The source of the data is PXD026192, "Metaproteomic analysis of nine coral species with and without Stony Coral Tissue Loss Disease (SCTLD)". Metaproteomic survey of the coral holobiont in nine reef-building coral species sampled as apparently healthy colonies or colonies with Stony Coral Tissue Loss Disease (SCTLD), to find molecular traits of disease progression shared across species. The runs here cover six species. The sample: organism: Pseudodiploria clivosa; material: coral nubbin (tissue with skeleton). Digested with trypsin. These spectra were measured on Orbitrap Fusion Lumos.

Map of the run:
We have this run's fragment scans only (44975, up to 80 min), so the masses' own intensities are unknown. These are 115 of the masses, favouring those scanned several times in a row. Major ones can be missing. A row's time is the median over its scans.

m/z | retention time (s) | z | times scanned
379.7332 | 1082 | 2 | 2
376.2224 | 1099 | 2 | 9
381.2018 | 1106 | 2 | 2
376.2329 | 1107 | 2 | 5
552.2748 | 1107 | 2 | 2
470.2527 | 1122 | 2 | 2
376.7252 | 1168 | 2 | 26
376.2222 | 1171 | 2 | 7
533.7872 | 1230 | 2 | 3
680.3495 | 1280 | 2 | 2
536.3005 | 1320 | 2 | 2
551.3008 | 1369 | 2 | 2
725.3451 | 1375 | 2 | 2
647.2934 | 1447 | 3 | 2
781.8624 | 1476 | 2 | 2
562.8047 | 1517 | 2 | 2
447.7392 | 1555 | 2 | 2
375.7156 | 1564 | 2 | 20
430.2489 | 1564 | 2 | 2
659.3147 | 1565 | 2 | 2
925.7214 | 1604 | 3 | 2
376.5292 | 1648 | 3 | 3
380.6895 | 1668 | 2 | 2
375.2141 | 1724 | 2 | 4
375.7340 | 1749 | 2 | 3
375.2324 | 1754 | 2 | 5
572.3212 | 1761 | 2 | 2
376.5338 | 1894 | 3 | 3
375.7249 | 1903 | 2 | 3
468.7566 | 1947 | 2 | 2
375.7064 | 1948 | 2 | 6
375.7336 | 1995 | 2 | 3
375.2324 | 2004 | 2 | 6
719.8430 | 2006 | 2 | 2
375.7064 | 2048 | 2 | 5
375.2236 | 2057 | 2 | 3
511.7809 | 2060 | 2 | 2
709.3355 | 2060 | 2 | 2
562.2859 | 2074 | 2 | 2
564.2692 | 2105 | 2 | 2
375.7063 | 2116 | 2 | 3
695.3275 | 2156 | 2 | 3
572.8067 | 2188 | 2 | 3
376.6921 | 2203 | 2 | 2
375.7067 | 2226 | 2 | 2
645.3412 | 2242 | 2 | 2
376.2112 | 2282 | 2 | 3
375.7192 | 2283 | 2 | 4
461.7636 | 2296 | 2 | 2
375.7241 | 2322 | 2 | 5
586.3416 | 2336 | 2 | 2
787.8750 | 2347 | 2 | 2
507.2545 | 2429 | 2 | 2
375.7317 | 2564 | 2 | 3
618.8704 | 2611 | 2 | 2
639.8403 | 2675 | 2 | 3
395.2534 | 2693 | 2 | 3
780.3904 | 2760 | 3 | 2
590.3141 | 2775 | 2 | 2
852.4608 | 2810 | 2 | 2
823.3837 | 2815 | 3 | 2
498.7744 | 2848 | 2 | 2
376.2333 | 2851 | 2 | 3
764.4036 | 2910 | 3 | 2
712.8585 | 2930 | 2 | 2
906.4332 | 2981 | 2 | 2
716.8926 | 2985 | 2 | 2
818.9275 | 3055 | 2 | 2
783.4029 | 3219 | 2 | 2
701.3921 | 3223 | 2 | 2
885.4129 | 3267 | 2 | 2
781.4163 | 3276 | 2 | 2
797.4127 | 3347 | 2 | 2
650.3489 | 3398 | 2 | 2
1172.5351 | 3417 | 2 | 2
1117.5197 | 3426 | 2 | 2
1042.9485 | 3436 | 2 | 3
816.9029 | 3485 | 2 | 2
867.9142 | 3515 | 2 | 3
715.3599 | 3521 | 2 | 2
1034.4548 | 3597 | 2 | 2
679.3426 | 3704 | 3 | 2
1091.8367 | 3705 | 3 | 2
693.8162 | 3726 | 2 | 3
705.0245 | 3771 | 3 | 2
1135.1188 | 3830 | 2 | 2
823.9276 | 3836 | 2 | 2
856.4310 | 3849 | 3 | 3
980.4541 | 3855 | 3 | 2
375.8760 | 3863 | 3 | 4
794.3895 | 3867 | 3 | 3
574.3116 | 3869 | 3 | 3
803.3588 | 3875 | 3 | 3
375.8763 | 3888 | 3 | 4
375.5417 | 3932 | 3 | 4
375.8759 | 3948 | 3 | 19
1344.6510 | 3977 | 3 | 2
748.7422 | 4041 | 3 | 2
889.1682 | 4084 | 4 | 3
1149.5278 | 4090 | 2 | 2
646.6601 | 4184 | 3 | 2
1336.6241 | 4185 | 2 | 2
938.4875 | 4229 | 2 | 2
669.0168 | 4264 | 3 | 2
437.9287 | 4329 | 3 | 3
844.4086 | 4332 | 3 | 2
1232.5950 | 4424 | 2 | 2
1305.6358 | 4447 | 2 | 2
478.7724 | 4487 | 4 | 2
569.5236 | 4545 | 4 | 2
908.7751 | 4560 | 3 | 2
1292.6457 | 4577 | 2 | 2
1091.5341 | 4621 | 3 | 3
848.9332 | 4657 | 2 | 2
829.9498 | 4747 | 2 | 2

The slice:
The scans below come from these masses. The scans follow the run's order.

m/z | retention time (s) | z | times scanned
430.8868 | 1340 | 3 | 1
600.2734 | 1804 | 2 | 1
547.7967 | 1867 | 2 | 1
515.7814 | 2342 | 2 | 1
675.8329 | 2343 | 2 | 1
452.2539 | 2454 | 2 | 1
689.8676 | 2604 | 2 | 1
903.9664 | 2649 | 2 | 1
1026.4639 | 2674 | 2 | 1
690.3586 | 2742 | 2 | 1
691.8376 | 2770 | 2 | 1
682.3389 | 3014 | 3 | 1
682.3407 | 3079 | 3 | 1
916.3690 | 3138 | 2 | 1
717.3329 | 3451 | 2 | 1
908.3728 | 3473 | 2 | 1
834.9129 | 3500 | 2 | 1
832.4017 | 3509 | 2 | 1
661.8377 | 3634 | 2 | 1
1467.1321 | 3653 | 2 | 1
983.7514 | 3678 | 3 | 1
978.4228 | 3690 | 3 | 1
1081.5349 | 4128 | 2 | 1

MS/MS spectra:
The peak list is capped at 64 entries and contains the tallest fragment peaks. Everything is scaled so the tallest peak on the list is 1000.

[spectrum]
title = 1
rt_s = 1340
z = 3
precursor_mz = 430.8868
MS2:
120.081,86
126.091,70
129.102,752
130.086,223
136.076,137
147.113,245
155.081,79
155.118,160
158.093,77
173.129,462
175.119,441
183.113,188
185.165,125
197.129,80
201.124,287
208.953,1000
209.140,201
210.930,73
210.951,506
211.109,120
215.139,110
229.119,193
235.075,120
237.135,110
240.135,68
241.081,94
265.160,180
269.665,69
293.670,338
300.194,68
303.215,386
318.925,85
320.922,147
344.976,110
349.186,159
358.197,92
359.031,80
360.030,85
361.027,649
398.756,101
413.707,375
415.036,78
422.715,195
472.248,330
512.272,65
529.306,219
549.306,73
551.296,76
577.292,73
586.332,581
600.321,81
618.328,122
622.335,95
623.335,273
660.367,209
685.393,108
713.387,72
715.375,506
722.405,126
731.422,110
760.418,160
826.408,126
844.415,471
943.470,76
Best match: M(ox)SLVEEGPEKR - 90%
Peak labels:
y(1) 175.119
y(2) 303.215
y(4) 529.306
y(4)²⁺ 265.160
y(5) 586.332
y(5)²⁺ 293.670
y(6) 715.375
y(6)²⁺ 358.197
y(7) 844.415
y(7)²⁺ 422.715
y(8)²⁺ 472.248
b(2) 235.075
y(1)-NH3 158.093
y(6)-H2O²⁺ 349.186
y(7)-H2O 826.408
y(7)-H2O²⁺ 413.707
b(5)-CH4SO 512.272
int(SLV) 300.194

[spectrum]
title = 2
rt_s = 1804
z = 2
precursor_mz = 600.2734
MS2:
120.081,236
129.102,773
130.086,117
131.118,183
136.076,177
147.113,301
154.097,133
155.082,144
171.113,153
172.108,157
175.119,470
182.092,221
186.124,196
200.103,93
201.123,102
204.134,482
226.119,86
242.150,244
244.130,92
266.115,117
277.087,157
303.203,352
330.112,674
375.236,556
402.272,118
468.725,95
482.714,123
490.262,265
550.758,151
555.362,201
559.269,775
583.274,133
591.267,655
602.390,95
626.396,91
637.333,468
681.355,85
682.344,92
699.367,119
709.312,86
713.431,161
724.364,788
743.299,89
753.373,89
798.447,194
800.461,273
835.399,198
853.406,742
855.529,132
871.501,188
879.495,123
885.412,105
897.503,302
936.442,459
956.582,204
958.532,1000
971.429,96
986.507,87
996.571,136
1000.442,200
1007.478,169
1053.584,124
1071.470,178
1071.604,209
Best match: QAM(ox)ESFN(deam)SIR - 99%
Peak labels:
y(1) 175.119
y(3) 375.236
y(4) 490.262
y(5) 637.333
y(6) 724.364
y(7) 853.406
y(8) 1000.442
y(9) 1071.470
b(2) 200.103
y(7)-H2O 835.399
y(8)-CH4SO 936.442
y(9)-CH4SO 1007.478
b(2)-H2O 182.092
b(3)-NH3 330.112
a(2) 172.108
precursor-H2O²⁺ 591.267
imm(F) 120.081

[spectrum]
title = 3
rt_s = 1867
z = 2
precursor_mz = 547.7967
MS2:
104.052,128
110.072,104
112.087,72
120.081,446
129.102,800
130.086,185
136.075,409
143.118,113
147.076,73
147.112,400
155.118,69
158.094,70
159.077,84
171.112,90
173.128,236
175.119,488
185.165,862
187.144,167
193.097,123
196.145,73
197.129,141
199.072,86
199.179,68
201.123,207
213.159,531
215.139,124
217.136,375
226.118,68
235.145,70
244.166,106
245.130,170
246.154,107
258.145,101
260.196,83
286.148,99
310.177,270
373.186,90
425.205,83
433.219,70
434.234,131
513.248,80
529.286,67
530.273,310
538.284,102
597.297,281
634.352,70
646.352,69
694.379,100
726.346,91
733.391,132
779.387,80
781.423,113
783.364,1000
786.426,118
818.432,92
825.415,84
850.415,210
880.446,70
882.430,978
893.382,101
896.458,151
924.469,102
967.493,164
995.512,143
Best match: VLVGEYTTGR - 99%
Peak labels:
y(1) 175.119
y(4) 434.234
y(5) 597.297
y(6) 726.346
y(7) 783.364
y(8) 882.430
y(9) 995.512
b(2) 213.159
y(1)-NH3 158.094
a(2) 185.165
imm(R-NH3) 112.087
imm(Y) 136.075

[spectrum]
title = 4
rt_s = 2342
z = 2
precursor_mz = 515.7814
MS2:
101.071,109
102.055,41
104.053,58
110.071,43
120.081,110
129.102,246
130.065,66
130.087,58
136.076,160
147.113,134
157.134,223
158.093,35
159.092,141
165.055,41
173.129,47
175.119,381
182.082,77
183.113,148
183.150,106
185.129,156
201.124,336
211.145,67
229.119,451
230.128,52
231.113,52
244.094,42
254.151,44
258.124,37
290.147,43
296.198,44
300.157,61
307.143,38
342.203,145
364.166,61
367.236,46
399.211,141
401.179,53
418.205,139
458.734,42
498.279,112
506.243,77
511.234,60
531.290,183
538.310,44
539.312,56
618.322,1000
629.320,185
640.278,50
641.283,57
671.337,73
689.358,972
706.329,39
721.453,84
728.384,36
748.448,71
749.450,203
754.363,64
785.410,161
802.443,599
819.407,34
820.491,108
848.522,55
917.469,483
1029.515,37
Best match: LN(deam)LASIQDR - 99%
Peak labels:
y(1) 175.119
y(2) 290.147
y(3) 418.205
y(4) 531.290
y(5) 618.322
y(6) 689.358
y(7) 802.443
y(8) 917.469
b(2) 229.119
b(3) 342.203
y(1)-NH3 158.093
y(3)-NH3 401.179
y(7)-NH3 785.410
a(2) 201.124
int(LA-CO) 157.134
int(LA) 185.129
int(QD) 244.094
int(N(deam)LA) 300.157
imm(Q) 101.071

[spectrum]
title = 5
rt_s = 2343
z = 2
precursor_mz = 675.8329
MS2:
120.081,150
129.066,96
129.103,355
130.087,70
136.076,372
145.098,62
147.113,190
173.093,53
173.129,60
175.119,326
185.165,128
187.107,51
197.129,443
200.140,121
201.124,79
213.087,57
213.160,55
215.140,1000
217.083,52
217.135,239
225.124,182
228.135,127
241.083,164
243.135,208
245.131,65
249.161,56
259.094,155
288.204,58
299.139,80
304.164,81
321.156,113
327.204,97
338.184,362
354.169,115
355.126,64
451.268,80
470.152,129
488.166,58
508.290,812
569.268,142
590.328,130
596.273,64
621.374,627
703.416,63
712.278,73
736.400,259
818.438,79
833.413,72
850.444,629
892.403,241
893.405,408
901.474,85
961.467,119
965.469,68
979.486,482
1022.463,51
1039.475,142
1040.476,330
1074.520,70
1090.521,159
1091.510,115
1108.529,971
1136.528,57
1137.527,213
Best match: EIEENDIGIYR - 99%
Peak labels:
y(1) 175.119
y(2) 338.184
y(3) 451.268
y(4) 508.290
y(5) 621.374
y(6) 736.400
y(7) 850.444
y(8) 979.486
y(9) 1108.529
b(2) 243.135
y(2)-NH3 321.156
y(7)-NH3 833.413
y(8)-H2O 961.467
y(9)-H2O 1090.521
y(9)-NH3 1091.510
b(2)-H2O 225.124
b(3)-H2O 354.169
b(6)-H2O 712.278
a(2) 215.140
int(EE-H2O) 241.083
int(EE) 259.094
int(EEND) 488.166
imm(Y) 136.076

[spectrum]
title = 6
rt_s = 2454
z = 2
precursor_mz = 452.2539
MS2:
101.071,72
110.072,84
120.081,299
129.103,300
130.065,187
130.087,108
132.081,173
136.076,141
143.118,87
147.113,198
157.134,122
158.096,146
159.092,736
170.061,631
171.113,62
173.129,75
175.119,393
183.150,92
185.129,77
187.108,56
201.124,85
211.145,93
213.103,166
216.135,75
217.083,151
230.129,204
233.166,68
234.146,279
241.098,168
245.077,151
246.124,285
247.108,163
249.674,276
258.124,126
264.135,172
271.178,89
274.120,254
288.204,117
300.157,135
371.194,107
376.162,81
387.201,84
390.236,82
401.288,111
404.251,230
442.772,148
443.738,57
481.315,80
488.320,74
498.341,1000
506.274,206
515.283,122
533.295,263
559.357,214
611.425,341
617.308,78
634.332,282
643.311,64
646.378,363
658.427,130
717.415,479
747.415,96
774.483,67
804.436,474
Best match: WAIEGLSK - 90%
Peak labels:
y(1) 147.113
y(2) 234.146
y(4) 404.251
y(5) 533.295
y(6) 646.378
y(7) 717.415
b(2) 258.124
y(1)-H2O 129.103
y(1)-NH3 130.087
y(2)-H2O 216.135
y(5)-H2O 515.283
a(2) 230.129
precursor-NH3²⁺ 443.738
int(IEG) 300.157
int(AIEG) 371.194
imm(W) 159.092

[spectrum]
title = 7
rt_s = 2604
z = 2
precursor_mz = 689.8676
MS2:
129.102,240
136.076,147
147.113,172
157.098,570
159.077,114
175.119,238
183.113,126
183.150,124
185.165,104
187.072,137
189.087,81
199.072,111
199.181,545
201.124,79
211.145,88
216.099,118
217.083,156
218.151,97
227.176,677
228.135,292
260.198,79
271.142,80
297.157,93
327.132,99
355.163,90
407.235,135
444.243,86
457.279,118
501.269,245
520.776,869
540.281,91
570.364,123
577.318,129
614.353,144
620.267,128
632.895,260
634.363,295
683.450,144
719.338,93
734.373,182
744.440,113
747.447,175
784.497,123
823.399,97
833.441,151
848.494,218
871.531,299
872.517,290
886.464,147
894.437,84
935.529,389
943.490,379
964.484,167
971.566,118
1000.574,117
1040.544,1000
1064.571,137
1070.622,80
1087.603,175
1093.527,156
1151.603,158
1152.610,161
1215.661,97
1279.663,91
Best match: VGASESTLLNM(ox)LK - 99%
Peak labels:
y(1) 147.113
y(2) 260.198
y(3) 407.235
y(5) 634.363
y(6) 747.447
y(7) 848.494
y(8) 935.529
y(9) 1064.571
y(10) 1151.603
y(12) 1279.663
b(2) 157.098
b(3) 228.135
y(4)-CH4SO 457.279
y(5)-CH4SO 570.364
y(6)-CH4SO 683.450
y(7)-CH4SO 784.497
y(8)-CH4SO 871.531
y(9)-CH4SO 1000.574
y(10)-CH4SO 1087.603
y(12)-CH4SO 1215.661
b(4)-H2O 297.157
a(2) 129.102
int(GAS) 216.099
y(10) M+1 1152.610

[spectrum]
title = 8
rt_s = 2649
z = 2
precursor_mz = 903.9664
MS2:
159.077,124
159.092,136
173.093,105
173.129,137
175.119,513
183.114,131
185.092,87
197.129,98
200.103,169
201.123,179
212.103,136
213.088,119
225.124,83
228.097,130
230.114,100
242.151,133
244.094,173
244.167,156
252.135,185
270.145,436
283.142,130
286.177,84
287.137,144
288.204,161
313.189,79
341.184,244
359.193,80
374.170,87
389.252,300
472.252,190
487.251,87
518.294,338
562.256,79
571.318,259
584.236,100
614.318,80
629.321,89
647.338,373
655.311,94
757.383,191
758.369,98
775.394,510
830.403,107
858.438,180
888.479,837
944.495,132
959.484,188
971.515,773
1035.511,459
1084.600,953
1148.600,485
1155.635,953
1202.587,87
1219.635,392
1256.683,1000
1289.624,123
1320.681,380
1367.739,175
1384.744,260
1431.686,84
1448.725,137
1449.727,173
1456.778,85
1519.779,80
Best match: LSSAQTALM(ox)LQEETIR - 99%
Peak labels:
y(1) 175.119
y(2) 288.204
y(3) 389.252
y(4) 518.294
y(5) 647.338
y(6) 775.394
y(7) 888.479
y(8) 1035.511
y(9) 1148.600
y(10) 1219.635
y(11) 1320.681
y(13) 1519.779
b(2) 201.123
b(4) 359.193
b(5) 487.251
y(5)-H2O 629.321
y(6)-H2O 757.383
y(6)-NH3 758.369
y(8)-CH4SO 971.515
y(9)-CH4SO 1084.600
y(10)-CH4SO 1155.635
y(11)-CH4SO 1256.683
y(12)-CH4SO 1384.744
b(2)-H2O 183.114
b(3)-H2O 270.145
b(4)-H2O 341.184
a(2) 173.129
int(SA) 159.077
int(TA) 173.093
int(AQ) 200.103
int(QT-H2O) 212.103
int(QT) 230.114
int(LQ) 242.151
int(TAL) 286.177
int(SAQ) 287.137
int(SSAQ) 374.170

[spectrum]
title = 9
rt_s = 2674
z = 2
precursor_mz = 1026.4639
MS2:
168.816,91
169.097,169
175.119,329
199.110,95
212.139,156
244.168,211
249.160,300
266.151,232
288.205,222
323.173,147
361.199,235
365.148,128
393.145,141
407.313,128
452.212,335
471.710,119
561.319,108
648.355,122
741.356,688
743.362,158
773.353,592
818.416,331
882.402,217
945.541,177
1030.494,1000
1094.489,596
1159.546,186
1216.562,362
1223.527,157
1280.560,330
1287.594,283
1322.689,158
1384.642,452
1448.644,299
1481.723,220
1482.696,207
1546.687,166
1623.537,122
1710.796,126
Best match: YIDGGPPAGEPDM(ox)SSSIWR isolated at M+1 - 99%
Peak labels:
y(1) 175.119
y(2) 361.199
y(4) 561.319
y(5) 648.355
y(7) 882.402
y(9) 1094.489
y(10) 1223.527
y(11) 1280.560
y(13) 1448.644
y(14)²⁺ 773.353
y(7)-CH4SO 818.416
y(9)-CH4SO 1030.494
y(10)-CH4SO 1159.546
y(11)-CH4SO 1216.562
y(12)-CH4SO 1287.594
y(13)-CH4SO 1384.642
y(14)-CH4SO²⁺ 741.356
a(2) 249.160
int(PPA) 266.151
int(GPPA) 323.173
int(PPAGE) 452.212

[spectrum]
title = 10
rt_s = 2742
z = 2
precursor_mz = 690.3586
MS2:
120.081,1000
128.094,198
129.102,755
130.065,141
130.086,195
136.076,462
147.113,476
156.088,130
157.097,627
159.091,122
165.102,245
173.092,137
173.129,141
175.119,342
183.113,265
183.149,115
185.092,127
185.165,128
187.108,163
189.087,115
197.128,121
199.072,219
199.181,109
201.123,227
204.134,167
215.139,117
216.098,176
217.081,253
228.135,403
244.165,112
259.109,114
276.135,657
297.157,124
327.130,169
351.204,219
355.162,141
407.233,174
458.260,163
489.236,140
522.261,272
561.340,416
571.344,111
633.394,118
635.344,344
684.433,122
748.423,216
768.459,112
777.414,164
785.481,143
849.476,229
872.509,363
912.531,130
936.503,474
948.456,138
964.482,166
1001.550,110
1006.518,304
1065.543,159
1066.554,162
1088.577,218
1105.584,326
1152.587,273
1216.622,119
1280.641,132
Compared with scan 7, the neutral mass is about 0.98 Da heavier. The peaks in common include scan 7's b(2), b(3), y(1) and y(3). Shifted by that mass: that scan's y(5) to 635.344, y(6) to 748.423, y(7) to 849.476, y(8) to 936.503, y(9) to 1065.543.
Best match: VGASESTLLN(deam)M(ox)LK - 99%
Peak labels:
y(1) 147.113
y(3) 407.233
y(4) 522.261
y(5) 635.344
y(6) 748.423
y(7) 849.476
y(8) 936.503
y(9) 1065.543
y(10) 1152.587
y(12) 1280.641
b(2) 157.097
b(3) 228.135
y(1)-NH3 130.086
y(4)-CH4SO 458.260
y(5)-CH4SO 571.344
y(6)-CH4SO 684.433
y(7)-CH4SO 785.481
y(8)-CH4SO 872.509
y(9)-CH4SO 1001.550
b(4)-H2O 297.157
a(2) 129.102
int(GAS) 216.098
int(LLN(deam)M(ox)) 489.236
y(9) M+1 1066.554

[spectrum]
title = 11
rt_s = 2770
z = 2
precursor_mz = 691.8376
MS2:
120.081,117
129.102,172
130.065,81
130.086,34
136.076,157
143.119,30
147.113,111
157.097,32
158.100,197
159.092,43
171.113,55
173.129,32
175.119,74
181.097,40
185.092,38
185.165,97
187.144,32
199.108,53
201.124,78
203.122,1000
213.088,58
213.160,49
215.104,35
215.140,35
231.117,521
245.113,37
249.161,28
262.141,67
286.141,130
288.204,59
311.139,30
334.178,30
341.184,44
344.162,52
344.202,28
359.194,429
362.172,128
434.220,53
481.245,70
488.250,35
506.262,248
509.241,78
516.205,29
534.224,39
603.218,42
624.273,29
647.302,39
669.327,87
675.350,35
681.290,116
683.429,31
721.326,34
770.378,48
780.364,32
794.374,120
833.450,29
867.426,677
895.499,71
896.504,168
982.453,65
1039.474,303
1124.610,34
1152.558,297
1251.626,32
Best match: unidentified

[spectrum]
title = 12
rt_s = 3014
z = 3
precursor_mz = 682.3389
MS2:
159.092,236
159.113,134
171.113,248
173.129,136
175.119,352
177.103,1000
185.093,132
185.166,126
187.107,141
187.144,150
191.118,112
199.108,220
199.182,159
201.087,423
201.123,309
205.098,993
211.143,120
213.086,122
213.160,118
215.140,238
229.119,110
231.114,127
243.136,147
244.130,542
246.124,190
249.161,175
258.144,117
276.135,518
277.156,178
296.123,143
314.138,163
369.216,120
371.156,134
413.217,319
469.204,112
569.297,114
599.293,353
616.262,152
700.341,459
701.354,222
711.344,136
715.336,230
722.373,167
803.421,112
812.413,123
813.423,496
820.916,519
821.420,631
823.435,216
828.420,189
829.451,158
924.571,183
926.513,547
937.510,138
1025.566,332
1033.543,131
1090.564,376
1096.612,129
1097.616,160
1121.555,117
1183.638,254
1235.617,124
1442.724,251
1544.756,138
Best match: GFAEPSEGSSAVLLTWHEK - 99%
Peak labels:
y(3) 413.217
y(4) 599.293
y(5) 700.341
y(6) 813.423
y(7) 926.513
y(8) 1025.566
y(9) 1096.612
y(10) 1183.638
y(15)²⁺ 820.916
b(2) 205.098
b(3) 276.135
y(2)-H2O 258.144
y(15)-NH3²⁺ 812.413
a(2) 177.103
int(AV) 171.113
int(PS) 185.093
int(VL-CO) 185.166
int(LT-CO) 187.144
int(AE) 201.087
int(VL) 213.160
int(LT) 215.140
int(PSEG) 371.156
imm(W) 159.092
y(15)²⁺ M+1 821.420
y(9) M+1 1097.616

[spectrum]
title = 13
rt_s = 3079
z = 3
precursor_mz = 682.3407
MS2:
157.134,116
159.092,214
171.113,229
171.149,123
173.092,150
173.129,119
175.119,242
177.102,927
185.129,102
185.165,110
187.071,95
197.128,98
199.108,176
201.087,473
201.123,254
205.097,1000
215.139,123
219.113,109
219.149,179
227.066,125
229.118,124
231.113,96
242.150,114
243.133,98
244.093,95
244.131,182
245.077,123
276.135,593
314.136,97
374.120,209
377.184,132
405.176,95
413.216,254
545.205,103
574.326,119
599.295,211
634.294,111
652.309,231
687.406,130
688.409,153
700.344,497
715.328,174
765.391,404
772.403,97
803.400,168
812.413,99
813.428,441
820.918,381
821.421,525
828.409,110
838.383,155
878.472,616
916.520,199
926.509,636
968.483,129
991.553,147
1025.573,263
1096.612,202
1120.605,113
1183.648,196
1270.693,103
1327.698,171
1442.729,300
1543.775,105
Same precursor as scan 12. Shared peaks include scan 12's y(4), y(5), y(6), y(7), y(8), y(9), y(10) and y(15)²⁺.
Best match: GFAEPSEGSSAVLLTWHEK - 99%
Peak labels:
y(3) 413.216
y(4) 599.295
y(5) 700.344
y(6) 813.428
y(7) 926.509
y(8) 1025.573
y(9) 1096.612
y(10) 1183.648
y(11) 1270.693
y(12) 1327.698
y(14) 1543.775
y(15)²⁺ 820.918
b(2) 205.097
b(3) 276.135
b(4) 405.176
y(15)-NH3²⁺ 812.413
a(2) 177.102
a(4) 377.184
int(AV) 171.113
int(AE-CO) 173.092
int(EG) 187.071
int(LT-H2O) 197.128
int(AE) 201.087
int(LT) 215.139
int(FA) 219.113
int(EPS) 314.136
imm(W) 159.092
y(15)²⁺ M+1 821.421

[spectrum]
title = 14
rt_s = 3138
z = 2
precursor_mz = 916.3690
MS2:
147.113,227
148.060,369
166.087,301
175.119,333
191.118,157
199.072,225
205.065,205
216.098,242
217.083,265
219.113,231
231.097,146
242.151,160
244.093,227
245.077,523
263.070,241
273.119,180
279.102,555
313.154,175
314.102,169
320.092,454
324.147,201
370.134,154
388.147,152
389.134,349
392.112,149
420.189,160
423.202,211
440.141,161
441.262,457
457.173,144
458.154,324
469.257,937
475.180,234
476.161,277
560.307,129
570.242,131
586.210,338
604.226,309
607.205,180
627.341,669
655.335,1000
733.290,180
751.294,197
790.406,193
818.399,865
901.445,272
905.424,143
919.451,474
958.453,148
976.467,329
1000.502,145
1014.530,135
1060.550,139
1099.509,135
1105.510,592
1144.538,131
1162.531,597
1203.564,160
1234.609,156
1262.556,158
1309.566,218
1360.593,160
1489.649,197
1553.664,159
Best match: AFLHWYTGEGM(ox)DEME - 99%
Peak labels:
y(1) 148.060
y(2) 279.102
b(2) 219.113
b(4) 469.257
b(5) 655.335
b(6) 818.399
b(7) 919.451
b(8) 976.467
b(9) 1105.510
b(10) 1162.531
b(11) 1309.566
b(8)-H2O 958.453
b(12)-CH4SO 1360.593
b(13)-CH4SO 1489.649
a(2) 191.118
a(4) 441.262
a(5) 627.341
a(6) 790.406
int(GEG) 244.093
int(GM(ox)D) 320.092
int(M(ox)DE) 392.112

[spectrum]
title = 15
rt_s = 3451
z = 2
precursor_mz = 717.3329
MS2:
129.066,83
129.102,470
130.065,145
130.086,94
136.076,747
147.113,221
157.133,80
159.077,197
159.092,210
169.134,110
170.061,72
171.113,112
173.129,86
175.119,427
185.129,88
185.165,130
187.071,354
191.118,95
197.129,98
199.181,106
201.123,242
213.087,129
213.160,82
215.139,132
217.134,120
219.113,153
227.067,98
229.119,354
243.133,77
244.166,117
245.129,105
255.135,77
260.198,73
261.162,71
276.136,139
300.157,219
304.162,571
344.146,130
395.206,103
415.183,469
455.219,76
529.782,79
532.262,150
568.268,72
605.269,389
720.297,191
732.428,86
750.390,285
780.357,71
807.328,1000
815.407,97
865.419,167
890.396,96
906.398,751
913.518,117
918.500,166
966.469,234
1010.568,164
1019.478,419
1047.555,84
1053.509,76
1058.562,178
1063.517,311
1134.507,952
Best match: DAIDLVSDWDER - 99%
Peak labels:
y(1) 175.119
y(2) 304.162
y(4) 605.269
y(5) 720.297
y(6) 807.328
y(7) 906.398
y(8) 1019.478
y(9) 1134.507
b(2) 187.071
b(3) 300.157
b(4) 415.183
a(2) 159.077
int(AI-CO) 157.133
int(AI) 185.129
int(LV-CO) 185.165
int(ID-CO) 201.123
int(LV) 213.160
int(ID) 229.119
imm(W) 159.092

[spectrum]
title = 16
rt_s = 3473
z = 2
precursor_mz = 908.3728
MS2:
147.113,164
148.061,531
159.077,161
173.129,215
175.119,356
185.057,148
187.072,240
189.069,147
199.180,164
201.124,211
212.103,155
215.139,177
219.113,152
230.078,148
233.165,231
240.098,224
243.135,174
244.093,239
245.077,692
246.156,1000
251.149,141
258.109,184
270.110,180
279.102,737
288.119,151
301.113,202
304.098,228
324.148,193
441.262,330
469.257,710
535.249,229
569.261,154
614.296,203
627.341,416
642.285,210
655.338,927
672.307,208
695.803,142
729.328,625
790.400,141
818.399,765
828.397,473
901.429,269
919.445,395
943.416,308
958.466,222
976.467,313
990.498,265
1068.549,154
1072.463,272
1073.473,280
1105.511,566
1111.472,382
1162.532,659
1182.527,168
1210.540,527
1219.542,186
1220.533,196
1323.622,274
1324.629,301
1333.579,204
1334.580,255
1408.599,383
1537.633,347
Relative to scan 14, the neutral mass is about 15.99 Da lighter. The peaks in common include scan 14's b(5), b(6), b(7), b(8), b(9), b(10), y(1) and y(2).
Best match: AFLHWYTGEGMDEME - 99%
Peak labels:
y(1) 148.061
y(2) 279.102
b(2) 219.113
b(4) 469.257
b(5) 655.338
b(6) 818.399
b(7) 919.445
b(8) 976.467
b(9) 1105.511
b(10) 1162.532
b(12) 1408.599
b(13) 1537.633
b(7)-H2O 901.429
b(8)-H2O 958.466
b(12)-H2O²⁺ 695.803
a(4) 441.262
a(5) 627.341
a(6) 790.400
int(GEG) 244.093
int(TGE-H2O) 270.110
int(TGE) 288.119
int(GMD) 304.098

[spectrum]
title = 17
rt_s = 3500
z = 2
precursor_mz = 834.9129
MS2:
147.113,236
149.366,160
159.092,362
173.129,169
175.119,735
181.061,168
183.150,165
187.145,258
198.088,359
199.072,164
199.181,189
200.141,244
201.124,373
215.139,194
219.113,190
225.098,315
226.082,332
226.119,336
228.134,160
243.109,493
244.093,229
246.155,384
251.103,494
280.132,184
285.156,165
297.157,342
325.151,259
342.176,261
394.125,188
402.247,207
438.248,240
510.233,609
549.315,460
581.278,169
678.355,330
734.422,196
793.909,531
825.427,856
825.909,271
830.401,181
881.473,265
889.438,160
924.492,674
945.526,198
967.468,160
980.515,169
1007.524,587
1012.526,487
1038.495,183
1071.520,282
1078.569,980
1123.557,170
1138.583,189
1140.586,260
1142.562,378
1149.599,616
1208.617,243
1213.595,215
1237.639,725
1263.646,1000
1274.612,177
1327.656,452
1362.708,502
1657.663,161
Best match: unidentified

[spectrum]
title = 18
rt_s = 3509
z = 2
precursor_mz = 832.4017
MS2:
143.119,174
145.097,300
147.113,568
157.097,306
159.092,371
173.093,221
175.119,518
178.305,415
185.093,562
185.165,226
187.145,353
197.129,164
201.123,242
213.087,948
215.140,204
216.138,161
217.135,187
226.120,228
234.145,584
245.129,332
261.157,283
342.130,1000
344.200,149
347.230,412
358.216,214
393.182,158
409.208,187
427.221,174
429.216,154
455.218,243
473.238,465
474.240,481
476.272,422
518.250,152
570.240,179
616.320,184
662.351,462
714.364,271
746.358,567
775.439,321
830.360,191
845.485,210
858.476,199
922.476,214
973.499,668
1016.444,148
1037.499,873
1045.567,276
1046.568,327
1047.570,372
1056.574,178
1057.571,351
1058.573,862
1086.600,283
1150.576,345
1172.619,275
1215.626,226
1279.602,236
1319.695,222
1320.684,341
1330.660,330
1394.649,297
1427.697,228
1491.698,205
Best match: ATPDEIDM(ox)LWELSK - 99%
Peak labels:
y(1) 147.113
y(2) 234.145
y(3) 347.230
y(4) 476.272
y(5) 662.351
y(6) 775.439
y(7) 922.476
y(8) 1037.499
y(9) 1150.576
y(11) 1394.649
y(12) 1491.698
y(12)²⁺ 746.358
b(2) 173.093
y(2)-H2O 216.138
y(7)-CH4SO 858.476
y(8)-CH4SO 973.499
y(10)-CH4SO 1215.626
y(11)-CH4SO 1330.660
a(2) 145.097
int(PDE) 342.130
int(LWE) 429.216
int(PDEI) 455.218
int(PDEID) 570.240
imm(W) 159.092

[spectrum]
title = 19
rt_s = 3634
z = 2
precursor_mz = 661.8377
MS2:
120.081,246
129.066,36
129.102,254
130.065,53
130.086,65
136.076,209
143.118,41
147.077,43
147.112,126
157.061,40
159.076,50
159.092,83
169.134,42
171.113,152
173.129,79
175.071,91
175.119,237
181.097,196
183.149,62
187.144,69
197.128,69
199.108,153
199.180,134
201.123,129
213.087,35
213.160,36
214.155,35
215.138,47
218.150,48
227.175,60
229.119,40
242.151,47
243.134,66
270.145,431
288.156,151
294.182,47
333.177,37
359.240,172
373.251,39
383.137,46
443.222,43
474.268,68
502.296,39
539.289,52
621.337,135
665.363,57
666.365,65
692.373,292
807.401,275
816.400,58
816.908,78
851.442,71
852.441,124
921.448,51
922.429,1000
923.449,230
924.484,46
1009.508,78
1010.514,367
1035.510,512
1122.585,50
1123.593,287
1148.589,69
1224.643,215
Best match: SSLIDDAFN(deam)LAR - 99%
Peak labels:
y(1) 175.119
y(3) 359.240
y(4) 474.268
y(5) 621.337
y(6) 692.373
y(7) 807.401
y(8) 922.429
y(9) 1035.510
y(10) 1148.589
b(2) 175.071
b(3) 288.156
b(2)-H2O 157.061
b(3)-H2O 270.145
a(2) 147.077
int(SL-CO) 173.129
int(LI-CO) 199.180
int(SL) 201.123
int(LI) 227.175
int(ID) 229.119
imm(F) 120.081

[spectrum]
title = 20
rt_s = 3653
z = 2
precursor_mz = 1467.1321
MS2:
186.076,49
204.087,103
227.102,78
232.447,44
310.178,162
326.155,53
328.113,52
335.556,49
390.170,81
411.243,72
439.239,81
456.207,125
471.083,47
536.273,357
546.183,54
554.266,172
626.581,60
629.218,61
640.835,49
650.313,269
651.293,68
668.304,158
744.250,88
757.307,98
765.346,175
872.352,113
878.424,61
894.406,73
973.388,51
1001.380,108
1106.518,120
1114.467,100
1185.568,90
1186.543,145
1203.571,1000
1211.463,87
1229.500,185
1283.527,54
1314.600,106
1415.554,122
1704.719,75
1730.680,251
Best match: no peptide assigned

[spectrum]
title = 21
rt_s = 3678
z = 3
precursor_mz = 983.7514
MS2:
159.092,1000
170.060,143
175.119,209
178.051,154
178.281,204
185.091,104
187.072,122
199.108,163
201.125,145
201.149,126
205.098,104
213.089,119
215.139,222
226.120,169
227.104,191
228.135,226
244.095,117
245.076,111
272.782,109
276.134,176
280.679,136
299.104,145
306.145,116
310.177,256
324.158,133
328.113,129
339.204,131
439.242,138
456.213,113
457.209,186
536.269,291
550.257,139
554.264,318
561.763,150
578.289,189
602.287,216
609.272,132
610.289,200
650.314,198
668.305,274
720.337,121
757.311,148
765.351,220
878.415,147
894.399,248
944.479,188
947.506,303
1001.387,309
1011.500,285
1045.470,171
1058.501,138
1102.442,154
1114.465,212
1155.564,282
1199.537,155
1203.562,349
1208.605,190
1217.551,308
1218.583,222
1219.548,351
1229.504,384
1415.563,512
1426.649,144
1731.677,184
Best match: unknown

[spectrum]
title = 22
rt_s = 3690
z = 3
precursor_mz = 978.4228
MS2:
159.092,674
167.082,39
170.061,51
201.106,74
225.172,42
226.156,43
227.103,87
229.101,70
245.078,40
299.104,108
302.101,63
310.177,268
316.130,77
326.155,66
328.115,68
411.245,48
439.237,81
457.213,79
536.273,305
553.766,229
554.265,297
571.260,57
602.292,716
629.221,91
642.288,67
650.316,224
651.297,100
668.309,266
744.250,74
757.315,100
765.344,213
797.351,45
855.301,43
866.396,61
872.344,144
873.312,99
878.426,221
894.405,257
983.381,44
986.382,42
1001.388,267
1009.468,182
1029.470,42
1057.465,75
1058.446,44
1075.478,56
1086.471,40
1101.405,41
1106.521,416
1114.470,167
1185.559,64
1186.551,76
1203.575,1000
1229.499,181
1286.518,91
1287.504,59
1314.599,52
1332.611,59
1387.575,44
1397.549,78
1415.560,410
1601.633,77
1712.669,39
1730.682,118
Best match: no confident match

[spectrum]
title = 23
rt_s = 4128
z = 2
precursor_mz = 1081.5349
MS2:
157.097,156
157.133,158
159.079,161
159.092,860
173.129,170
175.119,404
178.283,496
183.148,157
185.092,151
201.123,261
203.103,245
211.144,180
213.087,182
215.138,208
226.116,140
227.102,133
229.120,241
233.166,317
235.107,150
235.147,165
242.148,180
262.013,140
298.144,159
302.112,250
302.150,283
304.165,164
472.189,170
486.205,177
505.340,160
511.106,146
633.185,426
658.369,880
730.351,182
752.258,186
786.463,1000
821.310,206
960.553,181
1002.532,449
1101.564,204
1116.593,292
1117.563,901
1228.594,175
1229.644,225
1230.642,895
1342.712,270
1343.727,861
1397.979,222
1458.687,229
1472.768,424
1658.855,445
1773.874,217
Best match: TTWDWELIN(deam)TN(deam)KPIWSR - 99%
Peak labels:
y(1) 175.119
y(5) 658.369
y(6) 786.463
y(8) 1002.532
y(9) 1117.563
y(10) 1230.642
y(11) 1343.727
y(12) 1472.768
y(13) 1658.855
y(14) 1773.874
b(2) 203.103
b(2)-H2O 185.092
b(4)-H2O 486.205
int(PI-CO) 183.148
int(IN(deam)-CO) 201.123
int(PI) 211.144
int(IN(deam)) 229.120
int(WD) 302.112
imm(W) 159.092

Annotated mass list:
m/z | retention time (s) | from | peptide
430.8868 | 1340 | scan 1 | M(ox)SLVEEGPEKR
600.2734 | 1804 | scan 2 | QAM(ox)ESFN(deam)SIR
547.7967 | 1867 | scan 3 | VLVGEYTTGR
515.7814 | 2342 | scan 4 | LN(deam)LASIQDR
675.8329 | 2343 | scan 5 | EIEENDIGIYR
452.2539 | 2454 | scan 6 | WAIEGLSK
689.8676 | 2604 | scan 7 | VGASESTLLNM(ox)LK
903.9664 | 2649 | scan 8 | LSSAQTALM(ox)LQEETIR
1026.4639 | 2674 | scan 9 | YIDGGPPAGEPDM(ox)SSSIWR isolated at M+1
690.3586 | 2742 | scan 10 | VGASESTLLN(deam)M(ox)LK
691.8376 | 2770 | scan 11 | unknown
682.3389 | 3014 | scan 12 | GFAEPSEGSSAVLLTWHEK
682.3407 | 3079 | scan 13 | GFAEPSEGSSAVLLTWHEK
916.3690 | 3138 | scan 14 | AFLHWYTGEGM(ox)DEME
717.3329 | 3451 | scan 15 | DAIDLVSDWDER
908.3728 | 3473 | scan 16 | AFLHWYTGEGMDEME
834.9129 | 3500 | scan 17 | unknown
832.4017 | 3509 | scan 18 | ATPDEIDM(ox)LWELSK
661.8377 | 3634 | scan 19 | SSLIDDAFN(deam)LAR
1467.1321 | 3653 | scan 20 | unknown
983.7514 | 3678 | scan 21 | unknown
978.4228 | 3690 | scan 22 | unknown
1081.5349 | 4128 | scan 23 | TTWDWELIN(deam)TN(deam)KPIWSR